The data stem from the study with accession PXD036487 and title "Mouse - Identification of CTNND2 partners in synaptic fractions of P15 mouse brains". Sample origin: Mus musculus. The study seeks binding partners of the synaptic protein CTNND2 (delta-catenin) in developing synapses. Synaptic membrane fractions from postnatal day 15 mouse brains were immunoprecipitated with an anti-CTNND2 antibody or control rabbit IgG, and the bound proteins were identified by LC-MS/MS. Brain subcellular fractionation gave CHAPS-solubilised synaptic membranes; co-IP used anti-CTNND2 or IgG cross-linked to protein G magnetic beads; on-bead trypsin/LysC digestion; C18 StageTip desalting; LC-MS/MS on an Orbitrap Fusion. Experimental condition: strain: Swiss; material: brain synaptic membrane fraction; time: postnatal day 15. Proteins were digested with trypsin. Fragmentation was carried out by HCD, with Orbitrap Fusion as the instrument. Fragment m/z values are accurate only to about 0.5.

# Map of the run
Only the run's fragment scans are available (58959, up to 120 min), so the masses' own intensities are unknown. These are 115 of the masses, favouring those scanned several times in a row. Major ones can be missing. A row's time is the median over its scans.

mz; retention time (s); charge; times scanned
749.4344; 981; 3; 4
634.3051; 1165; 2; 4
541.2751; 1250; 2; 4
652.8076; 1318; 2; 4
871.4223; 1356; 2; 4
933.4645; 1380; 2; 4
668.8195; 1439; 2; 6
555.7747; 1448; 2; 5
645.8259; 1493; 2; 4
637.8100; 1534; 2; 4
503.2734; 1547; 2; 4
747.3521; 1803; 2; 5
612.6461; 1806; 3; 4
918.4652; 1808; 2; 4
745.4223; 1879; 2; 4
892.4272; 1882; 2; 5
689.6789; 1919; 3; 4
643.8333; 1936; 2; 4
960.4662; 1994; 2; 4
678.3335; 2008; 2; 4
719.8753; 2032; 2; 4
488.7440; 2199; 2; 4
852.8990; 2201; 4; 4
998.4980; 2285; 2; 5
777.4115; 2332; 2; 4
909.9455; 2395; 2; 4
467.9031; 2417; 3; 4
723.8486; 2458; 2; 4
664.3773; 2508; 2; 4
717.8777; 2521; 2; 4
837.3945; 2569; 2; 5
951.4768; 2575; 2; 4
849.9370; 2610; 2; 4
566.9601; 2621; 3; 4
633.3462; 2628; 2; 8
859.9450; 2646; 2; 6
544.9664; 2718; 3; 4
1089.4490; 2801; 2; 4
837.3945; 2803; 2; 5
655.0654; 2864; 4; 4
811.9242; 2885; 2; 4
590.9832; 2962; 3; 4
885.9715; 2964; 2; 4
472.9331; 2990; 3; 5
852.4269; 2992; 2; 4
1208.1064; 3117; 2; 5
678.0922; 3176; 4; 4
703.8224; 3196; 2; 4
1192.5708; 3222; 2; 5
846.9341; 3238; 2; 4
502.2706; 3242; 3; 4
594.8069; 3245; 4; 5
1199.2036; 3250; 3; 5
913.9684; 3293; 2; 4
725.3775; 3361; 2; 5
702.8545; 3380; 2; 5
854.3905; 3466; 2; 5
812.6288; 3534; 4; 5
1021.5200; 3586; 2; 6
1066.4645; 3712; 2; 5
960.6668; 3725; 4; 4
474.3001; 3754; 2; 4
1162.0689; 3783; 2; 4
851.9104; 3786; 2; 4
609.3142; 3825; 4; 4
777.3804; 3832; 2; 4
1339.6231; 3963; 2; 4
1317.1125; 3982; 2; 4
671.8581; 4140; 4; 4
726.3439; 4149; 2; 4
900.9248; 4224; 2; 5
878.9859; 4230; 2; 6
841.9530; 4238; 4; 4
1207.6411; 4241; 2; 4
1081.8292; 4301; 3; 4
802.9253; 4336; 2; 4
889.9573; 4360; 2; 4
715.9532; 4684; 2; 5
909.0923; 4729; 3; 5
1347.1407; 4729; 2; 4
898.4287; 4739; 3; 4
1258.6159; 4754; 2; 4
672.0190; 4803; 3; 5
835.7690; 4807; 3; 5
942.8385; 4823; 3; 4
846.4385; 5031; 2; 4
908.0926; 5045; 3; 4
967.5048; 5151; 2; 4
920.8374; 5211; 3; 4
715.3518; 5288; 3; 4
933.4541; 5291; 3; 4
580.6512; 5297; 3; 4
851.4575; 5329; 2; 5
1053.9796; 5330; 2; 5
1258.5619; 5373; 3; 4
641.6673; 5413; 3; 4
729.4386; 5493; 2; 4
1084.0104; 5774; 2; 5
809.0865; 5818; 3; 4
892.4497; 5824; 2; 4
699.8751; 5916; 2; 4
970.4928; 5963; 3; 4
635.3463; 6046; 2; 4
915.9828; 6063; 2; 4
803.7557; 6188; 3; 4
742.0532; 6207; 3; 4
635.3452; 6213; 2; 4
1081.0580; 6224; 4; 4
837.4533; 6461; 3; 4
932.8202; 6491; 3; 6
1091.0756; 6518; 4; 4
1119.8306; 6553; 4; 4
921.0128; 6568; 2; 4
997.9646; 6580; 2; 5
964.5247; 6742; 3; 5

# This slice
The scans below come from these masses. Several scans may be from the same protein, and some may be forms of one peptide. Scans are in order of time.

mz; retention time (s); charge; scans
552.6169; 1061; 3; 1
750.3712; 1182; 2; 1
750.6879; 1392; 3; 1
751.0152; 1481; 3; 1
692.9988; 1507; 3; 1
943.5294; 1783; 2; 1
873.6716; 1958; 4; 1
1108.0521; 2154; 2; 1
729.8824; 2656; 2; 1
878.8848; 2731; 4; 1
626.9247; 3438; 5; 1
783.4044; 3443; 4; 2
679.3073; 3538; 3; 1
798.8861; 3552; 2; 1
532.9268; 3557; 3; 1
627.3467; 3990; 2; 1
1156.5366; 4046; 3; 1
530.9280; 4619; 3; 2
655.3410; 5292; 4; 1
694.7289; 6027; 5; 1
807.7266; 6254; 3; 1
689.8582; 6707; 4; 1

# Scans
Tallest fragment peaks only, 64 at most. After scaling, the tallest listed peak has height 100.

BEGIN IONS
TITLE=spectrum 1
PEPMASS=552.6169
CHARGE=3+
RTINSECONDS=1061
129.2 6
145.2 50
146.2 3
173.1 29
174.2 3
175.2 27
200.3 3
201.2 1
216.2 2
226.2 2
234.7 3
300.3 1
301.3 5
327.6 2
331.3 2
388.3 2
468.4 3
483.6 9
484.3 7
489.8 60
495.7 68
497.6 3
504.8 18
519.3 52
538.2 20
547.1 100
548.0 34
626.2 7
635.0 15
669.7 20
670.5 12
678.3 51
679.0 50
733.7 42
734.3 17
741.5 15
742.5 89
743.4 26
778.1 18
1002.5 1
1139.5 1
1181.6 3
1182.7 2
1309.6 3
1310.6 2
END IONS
Assignments:
y1 +R	175.2
y3 +HR	468.4
y3++	234.7
y4++ +W	327.6
y8	1139.5
y9++ +E	635.0
y10++ +S	678.3
y11++ +Q	742.5
y11+++	495.7
y12++ +A	778.1
y12+++	519.3
b2 +TA	173.1
b3 +Q	301.3
b4 +S	388.3
b9	1002.5
b12++ +WHR	741.5
a2	145.2
y10-H2O++ or y10-NH3++	669.7
Matches:
- TAQSEETRVWHRR | very strong
Source protein: Calcium/calmodulin-dependent protein kinase type II subunit alpha (Camk2a, P11798)

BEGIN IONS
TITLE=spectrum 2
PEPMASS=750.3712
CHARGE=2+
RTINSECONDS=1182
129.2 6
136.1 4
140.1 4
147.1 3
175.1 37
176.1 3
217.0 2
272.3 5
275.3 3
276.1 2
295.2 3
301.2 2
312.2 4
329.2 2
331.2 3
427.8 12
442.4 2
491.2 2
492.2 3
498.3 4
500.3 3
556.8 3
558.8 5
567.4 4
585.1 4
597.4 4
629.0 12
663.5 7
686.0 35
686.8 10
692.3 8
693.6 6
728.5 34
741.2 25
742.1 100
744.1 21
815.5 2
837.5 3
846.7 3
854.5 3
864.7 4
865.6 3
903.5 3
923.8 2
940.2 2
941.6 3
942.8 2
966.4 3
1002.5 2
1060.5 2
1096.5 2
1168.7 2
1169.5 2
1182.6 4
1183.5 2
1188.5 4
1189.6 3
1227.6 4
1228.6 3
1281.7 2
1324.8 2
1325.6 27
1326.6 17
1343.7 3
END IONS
Against scan 1, this peptide measures about 156.10 Da lighter. Recurring here: that scan's b3, b9 and y1. Moved by the same mass, divided by the ion's charge: that scan's y3 to 312.2 (y2 here), y9++ to 556.8 (y8++ here).
Assignments:
y1 +R	175.1
y2 +H	312.2
y3 +W	498.3
y4 +V	597.4
y6 +TR	854.5
y6++	427.8
y7++ +E	492.2
y8++ +E	556.8
b3 +TAQ	301.2
b8	903.5
b9 +V	1002.5
b10 +W	1188.5
b11 +H	1325.6
y2-NH3	295.2
y6-NH3	837.5
y7-NH3	966.4
y9-NH3	1182.6
b5-NH3	500.3
precursor-H2O++	741.2
y9-NH3 isotope	1183.5
b10 isotope	1189.6
b11 isotope	1326.6
Matches:
- TAQSEETRVWHR | very strong
Source protein: Calcium/calmodulin-dependent protein kinase type II subunit alpha (Camk2a, P11798)

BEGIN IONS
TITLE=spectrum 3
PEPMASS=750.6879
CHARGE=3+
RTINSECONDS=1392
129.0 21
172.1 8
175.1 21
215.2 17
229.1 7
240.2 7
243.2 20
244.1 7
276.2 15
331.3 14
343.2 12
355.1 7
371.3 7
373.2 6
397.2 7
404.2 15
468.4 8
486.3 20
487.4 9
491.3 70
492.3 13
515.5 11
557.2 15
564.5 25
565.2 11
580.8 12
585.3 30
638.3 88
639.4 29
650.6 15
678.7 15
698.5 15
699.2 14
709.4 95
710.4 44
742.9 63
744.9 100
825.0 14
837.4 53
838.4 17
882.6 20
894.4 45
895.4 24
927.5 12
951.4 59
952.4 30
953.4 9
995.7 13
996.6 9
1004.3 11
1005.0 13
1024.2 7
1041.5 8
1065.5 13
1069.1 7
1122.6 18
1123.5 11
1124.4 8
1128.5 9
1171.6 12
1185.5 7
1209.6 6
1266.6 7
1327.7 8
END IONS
Assignments:
y1 +R	175.1
y2 +T	276.2
y3 +Q	404.2
y4 +S	491.3
y5 +F	638.3
y6 +A	709.4
y6++	355.1
y8 +GA	837.4
y9 +G	894.4
y10 +G	951.4
y11 +N	1065.5
y12 +G	1122.6
y13 +S	1209.6
y14 +G	1266.6
y22++	1004.3
y23++ +E	1069.1
b2 +IE	243.2
b3 +K	371.3
b4 +D	486.3
b5 +V	585.3
b9	927.5
b11 +GG	1041.5
b12 +S	1128.5
b13 +G	1185.5
b14++ +N	650.6
b15++ +G	678.7
b4-H2O	468.4
b16-H2O++	698.5
a2	215.2
a3	343.2
precursor-H2O+++	744.9
y4 isotope	492.3
y5 isotope	639.4
y6 isotope	710.4
y8 isotope	838.4
y9 isotope	895.4
y10 isotope	952.4
y12 isotope	1123.5
Matches:
- IEKDVGGNNGGSGNGGGAAFSQTR | very strong
Source protein: Transcription factor Sp1 (Sp1, O89090)

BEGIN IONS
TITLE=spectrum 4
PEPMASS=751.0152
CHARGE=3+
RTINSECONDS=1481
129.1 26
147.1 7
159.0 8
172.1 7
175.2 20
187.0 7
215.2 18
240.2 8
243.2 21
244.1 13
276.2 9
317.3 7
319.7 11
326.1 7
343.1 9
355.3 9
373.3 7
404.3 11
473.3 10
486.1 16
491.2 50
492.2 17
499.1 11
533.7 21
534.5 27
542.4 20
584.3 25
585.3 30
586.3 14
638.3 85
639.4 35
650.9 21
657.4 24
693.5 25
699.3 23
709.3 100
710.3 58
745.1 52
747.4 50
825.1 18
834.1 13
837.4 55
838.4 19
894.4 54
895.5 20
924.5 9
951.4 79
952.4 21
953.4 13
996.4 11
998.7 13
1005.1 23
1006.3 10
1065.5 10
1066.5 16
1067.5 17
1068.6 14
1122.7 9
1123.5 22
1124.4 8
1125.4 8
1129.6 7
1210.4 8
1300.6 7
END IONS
Compared with scan 3, this peptide measures about 0.98 Da heavier. Recurring here: scan 3's y3, y4, y5, y6, y6++, y8, y9 and y10.
Assignments:
y1 +R	175.2
y2 +T	276.2
y3 +Q	404.3
y4 +S	491.2
y5 +F	638.3
y5++	319.7
y6 +A	709.3
y6++	355.3
y8 +GA	837.4
y9 +G	894.4
y10 +G	951.4
y11 +N(deam)	1066.5
y11++	533.7
y12 +G	1123.5
y13 +S	1210.4
y19++	834.1
y22++ +KDV	1005.1
b2 +IE	243.2
b4 +KD	486.1
b5 +V	585.3
b7 +GG	699.3
b14	1300.6
b14++	650.9
b21++	924.5
b13-H2O++	584.3
a2	215.2
a3	343.1
precursor-H2O+++	745.1
y4 isotope	492.2
b5 isotope	586.3
y5 isotope	639.4
y6 isotope	710.3
y8 isotope	838.4
y9 isotope	895.5
y10 isotope	952.4
y12 isotope	1124.4
Matches:
- IEKDVGGNNGGSGN(deam)GGGAAFSQTR | moderate
- IEKDVGGNN(deam)GGSGNGGGAAFSQTR | very weak
Localization is not certain.
Source protein: Transcription factor Sp1 (Sp1, O89090)

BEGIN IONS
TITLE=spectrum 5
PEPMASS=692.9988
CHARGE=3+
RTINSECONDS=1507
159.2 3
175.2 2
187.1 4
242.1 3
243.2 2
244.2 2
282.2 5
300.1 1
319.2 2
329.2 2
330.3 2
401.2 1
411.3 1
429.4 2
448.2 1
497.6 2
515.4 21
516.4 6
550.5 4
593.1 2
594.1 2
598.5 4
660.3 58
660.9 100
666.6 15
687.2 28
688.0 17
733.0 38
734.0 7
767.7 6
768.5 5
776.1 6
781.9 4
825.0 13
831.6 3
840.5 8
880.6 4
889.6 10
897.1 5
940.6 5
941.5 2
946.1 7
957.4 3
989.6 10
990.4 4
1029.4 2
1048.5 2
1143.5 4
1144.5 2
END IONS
Assignments: nothing assigned
Matches: unassigned

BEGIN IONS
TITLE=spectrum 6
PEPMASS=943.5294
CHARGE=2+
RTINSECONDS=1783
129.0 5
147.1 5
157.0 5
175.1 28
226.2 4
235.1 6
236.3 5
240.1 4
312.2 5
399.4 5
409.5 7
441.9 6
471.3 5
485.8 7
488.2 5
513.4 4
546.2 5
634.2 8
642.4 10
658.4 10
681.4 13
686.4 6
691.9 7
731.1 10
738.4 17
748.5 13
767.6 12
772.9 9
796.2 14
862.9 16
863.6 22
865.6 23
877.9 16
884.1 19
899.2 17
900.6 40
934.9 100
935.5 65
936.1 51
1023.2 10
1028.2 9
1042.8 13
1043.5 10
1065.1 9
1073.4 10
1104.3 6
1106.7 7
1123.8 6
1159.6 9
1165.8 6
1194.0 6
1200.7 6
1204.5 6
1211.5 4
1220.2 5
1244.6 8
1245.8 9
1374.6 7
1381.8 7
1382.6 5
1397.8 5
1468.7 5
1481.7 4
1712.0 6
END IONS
Assignments:
y1 +R	175.1
y2 +H	312.2
y3 +S	399.4
y10	1244.6
y15++	865.6
b5	513.4
b6 +E	642.4
b12	1374.6
y1-H2O	157.0
y5-NH3	681.4
y8-NH3	1043.5
b10-H2O	1073.4
a1	129.0
precursor-H2O++	934.9
precursor-NH3++	935.5
Matches:
- RITAAEALKHPWISHR | very strong
Source protein: Calcium/calmodulin-dependent protein kinase type II subunit alpha (Camk2a, P11798)

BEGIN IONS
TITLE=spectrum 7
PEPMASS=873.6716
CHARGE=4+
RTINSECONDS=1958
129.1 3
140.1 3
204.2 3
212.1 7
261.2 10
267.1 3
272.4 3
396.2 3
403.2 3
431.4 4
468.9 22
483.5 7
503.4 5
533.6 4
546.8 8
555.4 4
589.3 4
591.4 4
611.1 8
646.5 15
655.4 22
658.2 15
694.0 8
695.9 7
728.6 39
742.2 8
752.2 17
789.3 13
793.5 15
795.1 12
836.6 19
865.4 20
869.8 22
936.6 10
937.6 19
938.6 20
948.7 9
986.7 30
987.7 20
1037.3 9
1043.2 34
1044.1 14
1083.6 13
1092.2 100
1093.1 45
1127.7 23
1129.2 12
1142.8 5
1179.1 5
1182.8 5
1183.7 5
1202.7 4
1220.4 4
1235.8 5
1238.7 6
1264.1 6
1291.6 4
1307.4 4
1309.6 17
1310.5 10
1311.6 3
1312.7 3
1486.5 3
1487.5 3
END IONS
Assignments:
y7	742.2
y9 +PP	936.6
y9++	468.9
y15++	793.5
y19++	986.7
y19+++	658.2
y21++ +PN	1092.2
y21+++	728.6
y22++ +A	1127.7
y26++	1307.4
b2 +EH	267.1
b12	1238.7
b13 +A	1309.6
b13++	655.4
y19-H3PO4++	937.6
y23-H3PO4++	1142.8
b12-H2O	1220.4
b13-H2O	1291.6
b13-H2O++	646.5
y22+++ or b15-H2O++	752.2
y16-H3PO4++ or y23+++	795.1
y21-H3PO4++ or y20++	1043.2
b13 isotope	1310.5
Matches:
- EHANIDAQSGSQAPNPSTTISPGKS(ph)PPPAKEAAR | moderate
- EHANIDAQSGSQAPNPSTTIS(ph)PGKSPPPAKEAAR | very weak
Localization is not certain.
Source protein: NAD-dependent protein deacetylase sirtuin-2 (Sirt2, Q8VDQ8)

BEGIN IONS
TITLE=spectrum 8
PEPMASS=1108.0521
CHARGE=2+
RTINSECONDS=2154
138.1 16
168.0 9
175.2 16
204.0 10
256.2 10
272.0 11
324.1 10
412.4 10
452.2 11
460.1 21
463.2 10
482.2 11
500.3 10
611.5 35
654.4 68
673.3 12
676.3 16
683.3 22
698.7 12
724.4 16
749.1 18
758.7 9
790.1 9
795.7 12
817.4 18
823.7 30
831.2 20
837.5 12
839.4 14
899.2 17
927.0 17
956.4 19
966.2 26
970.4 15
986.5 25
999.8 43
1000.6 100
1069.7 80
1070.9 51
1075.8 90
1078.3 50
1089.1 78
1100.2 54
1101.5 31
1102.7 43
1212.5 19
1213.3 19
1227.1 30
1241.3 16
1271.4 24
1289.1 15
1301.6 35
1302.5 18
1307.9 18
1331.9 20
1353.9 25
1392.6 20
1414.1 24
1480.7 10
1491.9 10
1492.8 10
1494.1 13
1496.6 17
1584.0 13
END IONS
Assignments:
y1 +R	175.2
y2 +P	272.0
y4 +TS	460.1
y11	1101.5
y13 +YK	1392.6
y14 +V	1491.9
y19++	999.8
b5	482.2
b6 +E	611.5
b7 +I	724.4
b8 +V	823.7
b9 +Y	986.5
b14	1496.6
b14++	749.1
b15 +S	1584.0
y14 isotope	1492.8
Matches:
- TDHGAEIVYKSPVVSGDTSPR | very strong
Source protein: Microtubule-associated protein tau (Mapt, P10637)

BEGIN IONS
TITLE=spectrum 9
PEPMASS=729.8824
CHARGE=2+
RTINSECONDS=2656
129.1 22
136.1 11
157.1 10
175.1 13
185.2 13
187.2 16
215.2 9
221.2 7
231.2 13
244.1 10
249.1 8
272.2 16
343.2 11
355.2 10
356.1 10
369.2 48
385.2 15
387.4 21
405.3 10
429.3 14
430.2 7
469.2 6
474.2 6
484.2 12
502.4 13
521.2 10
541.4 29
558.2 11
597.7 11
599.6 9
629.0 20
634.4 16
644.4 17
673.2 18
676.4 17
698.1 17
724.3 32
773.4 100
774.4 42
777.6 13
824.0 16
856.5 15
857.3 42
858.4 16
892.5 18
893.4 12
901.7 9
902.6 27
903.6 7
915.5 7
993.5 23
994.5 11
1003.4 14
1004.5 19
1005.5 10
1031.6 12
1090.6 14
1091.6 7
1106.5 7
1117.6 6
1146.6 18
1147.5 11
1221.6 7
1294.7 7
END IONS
Assignments:
y1 +R	175.1
y2 +P	272.2
y3 +P	369.2
y6 +PPL	676.4
y7 +P	773.4
y7++	387.4
y8 +E	902.6
y9 +E	1031.6
y10 +D	1146.6
b2 +LA	185.2
b10	1090.6
a2 or y1-H2O	157.1
y7 isotope	774.4
y8 isotope	903.6
b10 isotope	1091.6
y10 isotope	1147.5
Matches:
- LAQDEEPPPLPPR | very strong
Source protein: Spermatogenesis-associated protein 2-like protein (Spata2l, Q8BNN1)

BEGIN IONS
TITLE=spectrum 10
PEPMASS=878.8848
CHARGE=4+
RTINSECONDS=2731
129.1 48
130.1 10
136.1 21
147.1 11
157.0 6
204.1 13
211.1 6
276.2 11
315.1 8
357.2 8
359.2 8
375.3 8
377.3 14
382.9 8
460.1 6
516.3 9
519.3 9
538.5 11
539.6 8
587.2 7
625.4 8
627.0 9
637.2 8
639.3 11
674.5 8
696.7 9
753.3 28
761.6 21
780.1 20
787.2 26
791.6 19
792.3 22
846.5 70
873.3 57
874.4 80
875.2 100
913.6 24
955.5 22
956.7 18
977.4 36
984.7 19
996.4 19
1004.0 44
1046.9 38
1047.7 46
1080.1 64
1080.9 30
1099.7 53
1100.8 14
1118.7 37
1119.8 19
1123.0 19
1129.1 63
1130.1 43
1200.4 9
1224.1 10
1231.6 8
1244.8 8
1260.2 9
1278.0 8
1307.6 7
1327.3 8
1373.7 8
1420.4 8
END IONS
Assignments:
y1 +K	147.1
y4 +RSE	519.3
y6 +PH	753.3
y6++	377.3
y8++ +MF	516.3
y16++	996.4
y22+++	913.6
y25+++ +GVD	1004.0
y28+++ +FVE	1129.1
b3 +KFV	375.3
b9	977.4
b12++ +YHD	696.7
b13++ +E	761.6
y1-H2O	129.1
b3-H2O	357.2
b2 or y2	276.2
b11++ or y5-NH3	639.3
b17++ or y26+++	1046.9
y27+++ or b27+++	1080.1
y18++ or y9	1118.7
b28+++ or y28-H2O+++	1123.0
imm. Y	136.1
Matches:
- KFVEGVDSDYHDENMYYSQSSMFPHRSEK | very strong
Source protein: CCR4-NOT transcription complex subunit 2 (Cnot2, Q8C5L3)

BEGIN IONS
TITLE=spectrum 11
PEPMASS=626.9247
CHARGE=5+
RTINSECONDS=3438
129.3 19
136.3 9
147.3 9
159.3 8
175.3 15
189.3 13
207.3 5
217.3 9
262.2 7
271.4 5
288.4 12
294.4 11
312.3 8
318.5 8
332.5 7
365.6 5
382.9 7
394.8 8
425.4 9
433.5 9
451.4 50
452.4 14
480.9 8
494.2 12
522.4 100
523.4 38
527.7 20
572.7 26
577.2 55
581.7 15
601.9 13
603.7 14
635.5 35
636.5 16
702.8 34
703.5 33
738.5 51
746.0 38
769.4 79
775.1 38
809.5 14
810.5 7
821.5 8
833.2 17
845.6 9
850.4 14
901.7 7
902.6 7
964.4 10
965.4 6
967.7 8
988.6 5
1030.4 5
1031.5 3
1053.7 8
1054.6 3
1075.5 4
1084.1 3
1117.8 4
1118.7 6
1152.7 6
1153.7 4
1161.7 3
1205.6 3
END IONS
Assignments:
y1 +R	175.3
y2 +I	288.4
y3 +Y	451.4
y4 +A	522.4
y5 +I	635.5
y5++	318.5
y6 +C	738.5
y7 +A	809.5
b6++	332.5
b7++ +T	382.9
b8++ +T	433.5
b11 +ILN	1205.6
b11++	603.7
b15++	845.6
b16+++ +L	601.9
b17++ +M	967.7
b19++ +GD	1053.7
b19+++	702.8
b20+++ +E	746.0
b21++ +S	1161.7
b21+++	775.1
b23+++ +AC	833.2
y2-NH3	271.4
b3-H2O	312.3
b21-H2O++	1152.7
imm. Y	136.3
y3 isotope	452.4
y4 isotope	523.4
y5 isotope	636.5
y7 isotope	810.5
Matches:
- NSKPVHTTILNPHIHLMGDESACIAYIR | very strong
Source protein: Calcium/calmodulin-dependent protein kinase type II subunit alpha (Camk2a, P11798)

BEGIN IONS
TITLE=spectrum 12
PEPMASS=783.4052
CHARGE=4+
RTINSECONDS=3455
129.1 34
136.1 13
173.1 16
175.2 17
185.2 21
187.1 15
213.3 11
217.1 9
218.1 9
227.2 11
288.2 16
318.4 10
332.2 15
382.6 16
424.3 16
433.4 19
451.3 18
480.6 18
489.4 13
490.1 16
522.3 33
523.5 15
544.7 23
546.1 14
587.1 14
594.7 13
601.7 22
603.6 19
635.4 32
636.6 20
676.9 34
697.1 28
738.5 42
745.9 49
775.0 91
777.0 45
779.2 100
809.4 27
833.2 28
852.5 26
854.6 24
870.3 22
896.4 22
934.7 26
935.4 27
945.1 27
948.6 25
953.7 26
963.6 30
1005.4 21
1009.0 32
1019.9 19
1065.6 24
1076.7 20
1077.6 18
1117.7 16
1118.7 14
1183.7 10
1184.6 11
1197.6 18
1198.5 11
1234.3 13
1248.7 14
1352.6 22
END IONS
The same neutral mass as scan 11, in a different charge state and at about the same time. Recurring here: that scan's y1, y2, y3, y4, y5, y5++, y6 and y7.
Assignments:
y1 +R	175.2
y2 +I	288.2
y3 +Y	451.3
y4 +A	522.3
y5 +I	635.4
y5++	318.4
y6 +C	738.5
y7 +A	809.4
y8 +S	896.4
y11 +GDE	1197.6
y17++	963.6
y24++	1352.6
y25+++ +P	934.7
b6++	332.2
b8++ +TT	433.4
b11++ +ILN	603.6
b14++ +PHI	777.0
b20+++	745.9
b21+++ +S	775.0
b23++ +AC	1248.7
precursor-H2O++++	779.2
imm. Y	136.1
y4 isotope	523.5
y11 isotope	1198.5
Matches:
- NSKPVHTTILNPHIHLMGDESACIAYIR | very strong
Source protein: Calcium/calmodulin-dependent protein kinase type II subunit alpha (Camk2a, P11798)

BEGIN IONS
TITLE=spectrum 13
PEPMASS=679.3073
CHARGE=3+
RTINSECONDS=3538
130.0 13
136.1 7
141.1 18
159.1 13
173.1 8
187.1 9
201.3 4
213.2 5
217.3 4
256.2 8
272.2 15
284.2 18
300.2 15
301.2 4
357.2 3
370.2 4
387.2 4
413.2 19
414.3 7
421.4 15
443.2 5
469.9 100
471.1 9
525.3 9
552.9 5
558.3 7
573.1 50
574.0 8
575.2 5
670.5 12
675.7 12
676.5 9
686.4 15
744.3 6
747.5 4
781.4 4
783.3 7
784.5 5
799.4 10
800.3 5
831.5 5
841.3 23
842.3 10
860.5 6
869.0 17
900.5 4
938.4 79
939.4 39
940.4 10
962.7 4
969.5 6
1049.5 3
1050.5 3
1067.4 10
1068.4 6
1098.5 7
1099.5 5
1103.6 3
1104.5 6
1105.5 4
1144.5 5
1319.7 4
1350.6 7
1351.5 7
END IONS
Assignments:
y3 +MHR	443.2
y6 +ADD	744.3
y7 +P	841.3
y7++	421.4
y8 +P	938.4
y8++	469.9
y9 +E	1067.4
y11 +PW	1350.6
y11++	675.7
y16++	869.0
b2 +LW	300.2
b3 +G	357.2
b7	686.4
b8 +P	783.3
b9 +W	969.5
b10 +E	1098.5
y9-H2O	1049.5
y9-H2O++	525.3
y15-H2O++	831.5
a2	272.2
imm. W	159.1
y7 isotope	842.3
y8 isotope	939.4
y9 isotope	1068.4
b10 isotope	1099.5
y11 isotope	1351.5
Matches:
- LWGSGGQPWEPPADDMHR | very strong
Source protein: Spermatogenesis-associated protein 2-like protein (Spata2l, Q8BNN1)

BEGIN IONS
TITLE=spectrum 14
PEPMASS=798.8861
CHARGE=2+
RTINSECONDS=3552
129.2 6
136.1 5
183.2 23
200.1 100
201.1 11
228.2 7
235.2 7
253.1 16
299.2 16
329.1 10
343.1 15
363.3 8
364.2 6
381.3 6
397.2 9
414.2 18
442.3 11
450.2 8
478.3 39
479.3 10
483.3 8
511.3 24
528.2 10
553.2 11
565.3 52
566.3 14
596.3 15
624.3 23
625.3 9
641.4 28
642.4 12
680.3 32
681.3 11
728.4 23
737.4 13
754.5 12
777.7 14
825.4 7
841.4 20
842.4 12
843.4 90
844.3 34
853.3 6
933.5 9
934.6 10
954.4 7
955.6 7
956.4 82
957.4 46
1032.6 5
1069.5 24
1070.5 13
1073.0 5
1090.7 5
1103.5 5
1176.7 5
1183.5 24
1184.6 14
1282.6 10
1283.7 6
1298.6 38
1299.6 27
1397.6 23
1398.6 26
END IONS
Assignments:
y2 +HP	253.1
y4 +GA	381.3
y5 +P	478.3
y6 +S	565.3
y7 +D	680.3
y8 +Y	843.4
y9 +L	956.4
y10 +L	1069.5
y11 +N	1183.5
y12 +D	1298.6
y13 +V	1397.6
b2 +AQ	200.1
b3 +V	299.2
b4 +D	414.2
b5 +N	528.2
b6 +L	641.4
b7 +L	754.5
b9 +YD	1032.6
y2-H2O	235.2
y4-H2O	363.3
y8-H2O	825.4
b2-NH3	183.2
b4-NH3	397.2
b5-NH3	511.3
b6-NH3	624.3
b7-NH3	737.4
imm. Y	136.1
y5 isotope	479.3
y6 isotope	566.3
b6-NH3 isotope	625.3
b6 isotope	642.4
y7 isotope	681.3
y8 isotope	844.3
y9 isotope	957.4
y10 isotope	1070.5
y11 isotope	1184.6
y12 isotope	1299.6
Matches:
- AQVDNLLYDSPGAHP | very strong
Source protein: Spermatogenesis-associated protein 2-like protein (Spata2l, Q8BNN1)

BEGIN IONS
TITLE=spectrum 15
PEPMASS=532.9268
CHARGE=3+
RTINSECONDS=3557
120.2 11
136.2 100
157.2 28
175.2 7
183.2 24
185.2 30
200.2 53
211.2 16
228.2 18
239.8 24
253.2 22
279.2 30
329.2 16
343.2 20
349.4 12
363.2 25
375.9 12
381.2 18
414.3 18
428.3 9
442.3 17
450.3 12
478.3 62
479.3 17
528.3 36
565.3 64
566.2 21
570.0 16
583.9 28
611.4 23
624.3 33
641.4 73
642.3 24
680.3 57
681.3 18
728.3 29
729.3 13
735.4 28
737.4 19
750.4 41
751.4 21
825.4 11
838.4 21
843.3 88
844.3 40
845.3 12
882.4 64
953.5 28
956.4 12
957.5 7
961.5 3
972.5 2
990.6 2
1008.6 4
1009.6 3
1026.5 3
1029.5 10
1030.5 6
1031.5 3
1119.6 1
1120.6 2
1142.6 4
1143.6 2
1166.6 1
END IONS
The same neutral mass as scan 14, at another charge and at about the same time. Shared peaks include scan 14's b6, y2, y4, y5, y6, y7, y8 and y9.
Assignments:
y2 +HP	253.2
y4 +GA	381.2
y5 +P	478.3
y5++	239.8
y6 +S	565.3
y7 +D	680.3
y8 +Y	843.3
y9 +L	956.4
b2 +AQ	200.2
b4 +VD	414.3
b5 +N	528.3
b6 +L	641.4
b10	1119.6
y4-H2O	363.2
y8-H2O	825.4
b2-NH3	183.2
b6-NH3	624.3
b7-NH3	737.4
b8-H2O++	450.3
imm. Y	136.2
y5 isotope	479.3
y6 isotope	566.2
b6 isotope	642.3
y7 isotope	681.3
y8 isotope	844.3
y9 isotope	957.5
Matches:
- AQVDNLLYDSPGAHP | very strong
Source protein: Spermatogenesis-associated protein 2-like protein (Spata2l, Q8BNN1)

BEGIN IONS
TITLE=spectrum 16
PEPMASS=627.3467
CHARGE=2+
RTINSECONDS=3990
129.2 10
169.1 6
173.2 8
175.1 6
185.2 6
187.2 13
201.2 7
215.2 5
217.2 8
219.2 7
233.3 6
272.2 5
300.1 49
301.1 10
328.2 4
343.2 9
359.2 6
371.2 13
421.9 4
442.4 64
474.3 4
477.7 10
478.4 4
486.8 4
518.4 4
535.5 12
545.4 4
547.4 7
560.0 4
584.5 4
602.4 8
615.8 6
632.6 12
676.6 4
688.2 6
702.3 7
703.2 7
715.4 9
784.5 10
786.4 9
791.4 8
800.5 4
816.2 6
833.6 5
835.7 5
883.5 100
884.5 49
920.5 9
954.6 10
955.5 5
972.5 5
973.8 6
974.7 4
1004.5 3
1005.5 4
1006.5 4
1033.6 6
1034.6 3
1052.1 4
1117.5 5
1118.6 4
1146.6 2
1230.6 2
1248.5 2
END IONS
Assignments:
y1 +R	175.1
y3 +LA	359.2
y4 +D	474.3
y5 +Q	602.4
y6 +L	715.4
y7 +A	786.4
y8 +P	883.5
y8++	442.4
y9 +A	954.6
y9++	477.7
b2 +AD	187.2
b3 +L	300.1
b4 +A	371.2
b2-H2O	169.1
a3	272.2
a4	343.2
y8 isotope	884.5
y9 isotope	955.5
Matches:
- ADLAPALQDLAR | very strong
Source protein: Spermatogenesis-associated protein 2-like protein (Spata2l, Q8BNN1)

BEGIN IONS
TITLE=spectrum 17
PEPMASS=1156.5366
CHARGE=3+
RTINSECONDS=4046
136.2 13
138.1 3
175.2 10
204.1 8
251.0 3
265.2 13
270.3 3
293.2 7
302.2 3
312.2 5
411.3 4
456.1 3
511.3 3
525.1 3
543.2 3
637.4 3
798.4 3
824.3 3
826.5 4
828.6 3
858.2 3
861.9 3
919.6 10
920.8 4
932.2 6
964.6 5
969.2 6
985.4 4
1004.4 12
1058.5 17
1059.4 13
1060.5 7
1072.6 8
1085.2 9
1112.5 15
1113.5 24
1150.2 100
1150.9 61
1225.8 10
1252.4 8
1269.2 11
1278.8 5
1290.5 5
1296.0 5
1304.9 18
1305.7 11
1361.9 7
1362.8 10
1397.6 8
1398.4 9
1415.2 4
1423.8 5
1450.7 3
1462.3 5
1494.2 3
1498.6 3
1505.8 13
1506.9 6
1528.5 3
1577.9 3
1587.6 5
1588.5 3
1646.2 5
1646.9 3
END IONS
Assignments:
y1 +R	175.2
y2 +H	312.2
y3 +V	411.3
y7	826.5
y17++	985.4
y29+++	1113.5
b2 +EY	293.2
b3 +Y	456.1
b4 +S	543.2
b7 +EAD	858.2
b13	1498.6
y12-H2O	1397.6
a2	265.2
imm. Y	136.2
Matches:
- EYYSEADASHCIQ(deam)QILEAVLHCHQMGVVHR | weak
- EYYSEADASHCIQQILEAVLHCHQMGVVHR with an M+1 precursor | weak
A deamidated peptide is hard to tell from a heavier isotope of the unmodified one.
Source protein: Calcium/calmodulin-dependent protein kinase type II subunit alpha (Camk2a, P11798) (or a close relative)

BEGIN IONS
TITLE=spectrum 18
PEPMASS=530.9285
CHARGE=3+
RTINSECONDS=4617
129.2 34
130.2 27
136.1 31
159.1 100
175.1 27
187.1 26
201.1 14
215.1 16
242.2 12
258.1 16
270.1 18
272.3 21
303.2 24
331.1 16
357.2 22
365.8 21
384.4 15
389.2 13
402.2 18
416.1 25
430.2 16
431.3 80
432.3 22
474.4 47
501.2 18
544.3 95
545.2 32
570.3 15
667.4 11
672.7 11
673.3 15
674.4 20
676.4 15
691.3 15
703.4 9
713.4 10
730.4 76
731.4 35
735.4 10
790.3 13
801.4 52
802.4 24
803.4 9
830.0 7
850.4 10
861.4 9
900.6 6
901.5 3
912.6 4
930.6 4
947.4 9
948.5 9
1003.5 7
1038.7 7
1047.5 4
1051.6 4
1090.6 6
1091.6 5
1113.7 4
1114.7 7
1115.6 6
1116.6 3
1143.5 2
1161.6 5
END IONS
Assignments:
y1 +R	175.1
y2 +Q	303.2
y3 +Q	431.3
y4 +L	544.3
y5 +W	730.4
y5++	365.8
y6 +A	801.4
y7 +V	900.6
y8 +C	1003.5
y9 +S	1090.6
y10 +A	1161.6
b4	331.1
b5 +V	430.2
b6 +A	501.2
b8 +SC	691.3
b9 +V	790.3
b10 +A	861.4
b11 +W	1047.5
y5-NH3	713.4
b8-H2O	673.3
a5	402.2
y3 isotope	432.3
y4 isotope	545.2
y5 isotope	731.4
y6 isotope	802.4
y7 isotope	901.5
y9 isotope	1091.6
Matches:
- ASGDVASCVAWLQQR | very strong
Source protein: Spermatogenesis-associated protein 2-like protein (Spata2l, Q8BNN1)

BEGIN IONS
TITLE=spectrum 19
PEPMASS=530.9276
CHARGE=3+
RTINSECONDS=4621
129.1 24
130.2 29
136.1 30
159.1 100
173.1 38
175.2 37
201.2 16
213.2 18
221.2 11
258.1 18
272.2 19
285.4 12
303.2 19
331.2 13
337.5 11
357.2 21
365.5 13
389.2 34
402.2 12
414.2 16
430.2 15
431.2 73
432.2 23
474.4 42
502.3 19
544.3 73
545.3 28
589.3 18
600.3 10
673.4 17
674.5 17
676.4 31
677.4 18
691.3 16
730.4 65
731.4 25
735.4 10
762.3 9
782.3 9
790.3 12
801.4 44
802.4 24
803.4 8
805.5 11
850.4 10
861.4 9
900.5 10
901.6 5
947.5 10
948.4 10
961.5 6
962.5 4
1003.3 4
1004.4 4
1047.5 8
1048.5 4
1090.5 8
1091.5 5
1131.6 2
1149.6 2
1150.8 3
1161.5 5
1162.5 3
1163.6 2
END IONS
The same precursor as scan 18 and at about the same time. Shared peaks include that scan's y2, y3, y4, y5, y6, y7, y9 and y10.
Assignments:
y1 +R	175.2
y2 +Q	303.2
y3 +Q	431.2
y4 +L	544.3
y5 +W	730.4
y6 +A	801.4
y7 +V	900.5
y8++ +C	502.3
y9 +S	1090.5
y10 +A	1161.5
b4	331.2
b5 +V	430.2
b8 +ASC	691.3
b9 +V	790.3
b10 +A	861.4
b11 +W	1047.5
y3-NH3	414.2
a5	402.2
y3 isotope	432.2
y4 isotope	545.3
y5 isotope	731.4
y6 isotope	802.4
y7 isotope	901.6
b11 isotope	1048.5
y9 isotope	1091.5
y10 isotope	1162.5
Matches:
- ASGDVASCVAWLQQR | very strong
Source protein: Spermatogenesis-associated protein 2-like protein (Spata2l, Q8BNN1)

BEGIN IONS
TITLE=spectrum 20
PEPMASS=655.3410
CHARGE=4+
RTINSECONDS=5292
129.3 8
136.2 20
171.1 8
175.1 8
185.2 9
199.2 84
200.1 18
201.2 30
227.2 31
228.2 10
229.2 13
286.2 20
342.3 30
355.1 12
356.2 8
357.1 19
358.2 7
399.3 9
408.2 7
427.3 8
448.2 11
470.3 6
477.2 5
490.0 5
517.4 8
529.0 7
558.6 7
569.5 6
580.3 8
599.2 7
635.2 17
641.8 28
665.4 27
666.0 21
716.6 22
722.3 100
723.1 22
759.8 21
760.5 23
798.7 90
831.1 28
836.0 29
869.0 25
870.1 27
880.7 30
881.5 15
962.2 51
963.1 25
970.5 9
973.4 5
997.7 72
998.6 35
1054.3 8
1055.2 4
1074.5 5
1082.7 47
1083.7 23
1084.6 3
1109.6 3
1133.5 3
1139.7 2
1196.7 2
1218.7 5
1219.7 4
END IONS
Assignments:
y1 +R	175.1
y4 +MAA	448.2
y10++	599.2
y14++	831.1
y15++ +V	880.7
y16++ +Y	962.2
y16+++	641.8
y17++ +A	997.7
y17+++	665.4
y18++ +L	1054.3
y19++ +G	1082.7
y19+++	722.3
y20+++ +I	759.8
y21++ +D	1196.7
y22+++ +L	836.0
b2 +IL	227.2
b3 +D	342.3
y2-NH3	229.2
a2	199.2
imm. Y	136.2
Matches:
- ILDIGLAYVNHLVERGEYDMAAR | very strong
Source protein: Vacuolar protein sorting-associated protein 41 homolog (Vps41, Q5KU39)

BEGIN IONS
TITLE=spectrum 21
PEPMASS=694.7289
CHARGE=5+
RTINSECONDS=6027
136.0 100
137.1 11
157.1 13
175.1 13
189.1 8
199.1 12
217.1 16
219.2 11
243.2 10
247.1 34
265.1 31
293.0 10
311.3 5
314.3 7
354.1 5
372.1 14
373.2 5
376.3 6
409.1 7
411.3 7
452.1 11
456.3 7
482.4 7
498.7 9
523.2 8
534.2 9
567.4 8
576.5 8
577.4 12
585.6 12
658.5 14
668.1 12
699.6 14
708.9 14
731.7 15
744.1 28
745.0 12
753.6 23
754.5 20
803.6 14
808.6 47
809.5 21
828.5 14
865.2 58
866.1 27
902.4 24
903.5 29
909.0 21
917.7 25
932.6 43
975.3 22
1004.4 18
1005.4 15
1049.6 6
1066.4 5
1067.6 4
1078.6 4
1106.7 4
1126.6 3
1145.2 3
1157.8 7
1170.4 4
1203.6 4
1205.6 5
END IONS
Assignments:
y1 +R	175.1
y3 +VH	411.3
y5 +GV	567.4
y8++ +HQM	482.4
y9 +C	1066.4
y10 +H	1203.6
y13++ +AVL	744.1
y14++ +E	808.6
y15++ +L	865.2
y20++	1157.8
y24+++	909.0
y25+++ +A	932.6
b2 +EY	293.0
b3 +Y	456.3
a2	265.1
b10++ or y15+++	577.4
imm. Y	136.0
Matches:
- EYYSEADASHCIQQILEAVLHCHQMGVVHR with an M+3 precursor | very strong
Source protein: Calcium/calmodulin-dependent protein kinase type II subunit alpha (Camk2a, P11798) (or a close relative)

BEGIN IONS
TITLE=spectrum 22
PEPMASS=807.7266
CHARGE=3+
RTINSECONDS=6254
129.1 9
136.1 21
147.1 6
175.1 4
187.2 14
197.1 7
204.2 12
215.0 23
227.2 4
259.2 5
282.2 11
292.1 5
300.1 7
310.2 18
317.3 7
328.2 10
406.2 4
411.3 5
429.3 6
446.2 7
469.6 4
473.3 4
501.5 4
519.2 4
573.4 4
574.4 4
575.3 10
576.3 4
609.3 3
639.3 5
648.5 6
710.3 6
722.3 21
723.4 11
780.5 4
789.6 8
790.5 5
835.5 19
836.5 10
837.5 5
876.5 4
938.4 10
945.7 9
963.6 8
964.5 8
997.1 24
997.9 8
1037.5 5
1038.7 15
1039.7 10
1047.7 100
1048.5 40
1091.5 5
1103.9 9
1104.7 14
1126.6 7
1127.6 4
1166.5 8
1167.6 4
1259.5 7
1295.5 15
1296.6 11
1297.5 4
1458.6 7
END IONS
Assignments:
y1 +K	147.1
y2 +G	204.2
y3 +L	317.3
y4 +E	446.2
y5 +E	575.3
y6 +F	722.3
y7 +L	835.5
y8 +Q	963.6
y9 +Y	1126.6
y15++	945.7
y16++ +C	997.1
y17++ +T	1047.7
y18++ +I	1103.9
b2 +(ac)-AT	215.0
b3 +I	328.2
b7	789.6
b9 +FT	1037.5
b9++	519.2
b10 +E	1166.5
b11 +E	1295.5
b11++	648.5
b12 +Y	1458.6
y1-H2O	129.1
y17-H2O++	1038.7
b2-H2O	197.1
b3-H2O	310.2
b4-H2O	411.3
b11-H2O++	639.3
a2 or y2-NH3	187.2
imm. Y	136.1
y5 isotope	576.3
y6 isotope	723.4
b7 isotope	790.5
y7 isotope	836.5
y9 isotope	1127.6
b10 isotope	1167.6
b11 isotope	1296.6
Matches:
- (ac)-ATITCTRFTEEYQLFEELGK | very strong
Source protein: Calcium/calmodulin-dependent protein kinase type II subunit alpha (Camk2a, P11798)

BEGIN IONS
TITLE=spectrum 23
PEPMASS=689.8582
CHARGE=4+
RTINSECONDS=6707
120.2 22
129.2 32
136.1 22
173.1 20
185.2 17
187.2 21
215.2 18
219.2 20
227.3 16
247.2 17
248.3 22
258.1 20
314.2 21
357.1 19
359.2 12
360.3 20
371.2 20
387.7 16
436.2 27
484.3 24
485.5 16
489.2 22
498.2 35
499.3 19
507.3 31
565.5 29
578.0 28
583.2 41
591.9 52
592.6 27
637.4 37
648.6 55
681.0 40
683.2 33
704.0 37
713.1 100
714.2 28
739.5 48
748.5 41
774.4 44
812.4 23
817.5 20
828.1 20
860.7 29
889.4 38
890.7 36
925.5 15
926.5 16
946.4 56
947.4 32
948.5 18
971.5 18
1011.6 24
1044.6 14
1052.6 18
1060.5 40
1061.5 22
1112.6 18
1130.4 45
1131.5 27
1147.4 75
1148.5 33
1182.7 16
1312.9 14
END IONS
Assignments:
y2 +TK	248.3
y4 +SY	498.2
y5++ +E	314.2
y6 +F	774.4
y6++	387.7
y7 +D	889.4
y8 +G	946.4
y9 +N	1060.5
y10 +S	1147.4
b2 +QE	258.1
b3 +I	371.2
b4 +I	484.3
b7 +KVT	812.4
b10 +EQL	1182.7
b10++	591.9
b11++ +I	648.6
b12++ +E	713.1
b13++ +A	748.5
y1-H2O	129.2
y10-NH3	1130.4
b9-NH3	1052.6
b12-H2O++	704.0
b13-H2O++	739.5
imm. F	120.2
imm. Y	136.1
y8 isotope	947.4
y9 isotope	1061.5
y10-NH3 isotope	1131.5
y10 isotope	1148.5
Matches:
- QEIIKVTEQLIEAISNGDFESYTK with an M+1 precursor | very strong
Source protein: Calcium/calmodulin-dependent protein kinase type II subunit alpha (Camk2a, P11798)

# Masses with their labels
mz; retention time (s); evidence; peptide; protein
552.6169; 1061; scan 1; TAQSEETRVWHRR; Camk2a
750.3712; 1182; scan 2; TAQSEETRVWHR; Camk2a
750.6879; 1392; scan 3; IEKDVGGNNGGSGNGGGAAFSQTR; Sp1
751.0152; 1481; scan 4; IEKDVGGNNGGSGN(deam)GGGAAFSQTR (site uncertain); Sp1
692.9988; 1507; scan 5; unknown; -
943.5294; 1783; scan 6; RITAAEALKHPWISHR; Camk2a
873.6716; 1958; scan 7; EHANIDAQSGSQAPNPSTTISPGKS(ph)PPPAKEAAR (site uncertain); Sirt2
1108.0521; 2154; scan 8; TDHGAEIVYKSPVVSGDTSPR; Mapt
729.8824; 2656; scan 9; LAQDEEPPPLPPR; Spata2l
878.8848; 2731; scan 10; KFVEGVDSDYHDENMYYSQSSMFPHRSEK; Cnot2
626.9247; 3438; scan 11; NSKPVHTTILNPHIHLMGDESACIAYIR; Camk2a
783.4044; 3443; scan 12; NSKPVHTTILNPHIHLMGDESACIAYIR; Camk2a
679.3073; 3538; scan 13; LWGSGGQPWEPPADDMHR; Spata2l
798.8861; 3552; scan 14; AQVDNLLYDSPGAHP; Spata2l
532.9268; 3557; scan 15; AQVDNLLYDSPGAHP; Spata2l
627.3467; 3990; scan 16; ADLAPALQDLAR; Spata2l
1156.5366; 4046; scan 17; EYYSEADASHCIQ(deam)QILEAVLHCHQMGVVHR (uncertain); Camk2a (or a close relative)
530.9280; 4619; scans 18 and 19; ASGDVASCVAWLQQR; Spata2l
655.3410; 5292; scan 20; ILDIGLAYVNHLVERGEYDMAAR; Vps41
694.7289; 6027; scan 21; EYYSEADASHCIQQILEAVLHCHQMGVVHR with an M+3 precursor; Camk2a (or a close relative)
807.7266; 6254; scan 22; (ac)-ATITCTRFTEEYQLFEELGK; Camk2a
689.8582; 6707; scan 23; QEIIKVTEQLIEAISNGDFESYTK with an M+1 precursor; Camk2a

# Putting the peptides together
- Scans 1, 2, 6, 11, 12, 17, 21, 22 and 23: 7 peptides of Calcium/calmodulin-dependent protein kinase type II subunit alpha (Camk2a, P11798). These scans cover residues 2-21, 105-134, 259-274, 348-371, 406-433 and 446-458 of its 478 residues. 1 of the peptides could also come from a close relative.
- Scans 9, 13, 14, 15, 16, 18 and 19: 5 peptides of Spermatogenesis-associated protein 2-like protein (Spata2l, Q8BNN1). These scans cover residues 65-76, 188-215, 269-286 and 412-426 of its 426 residues.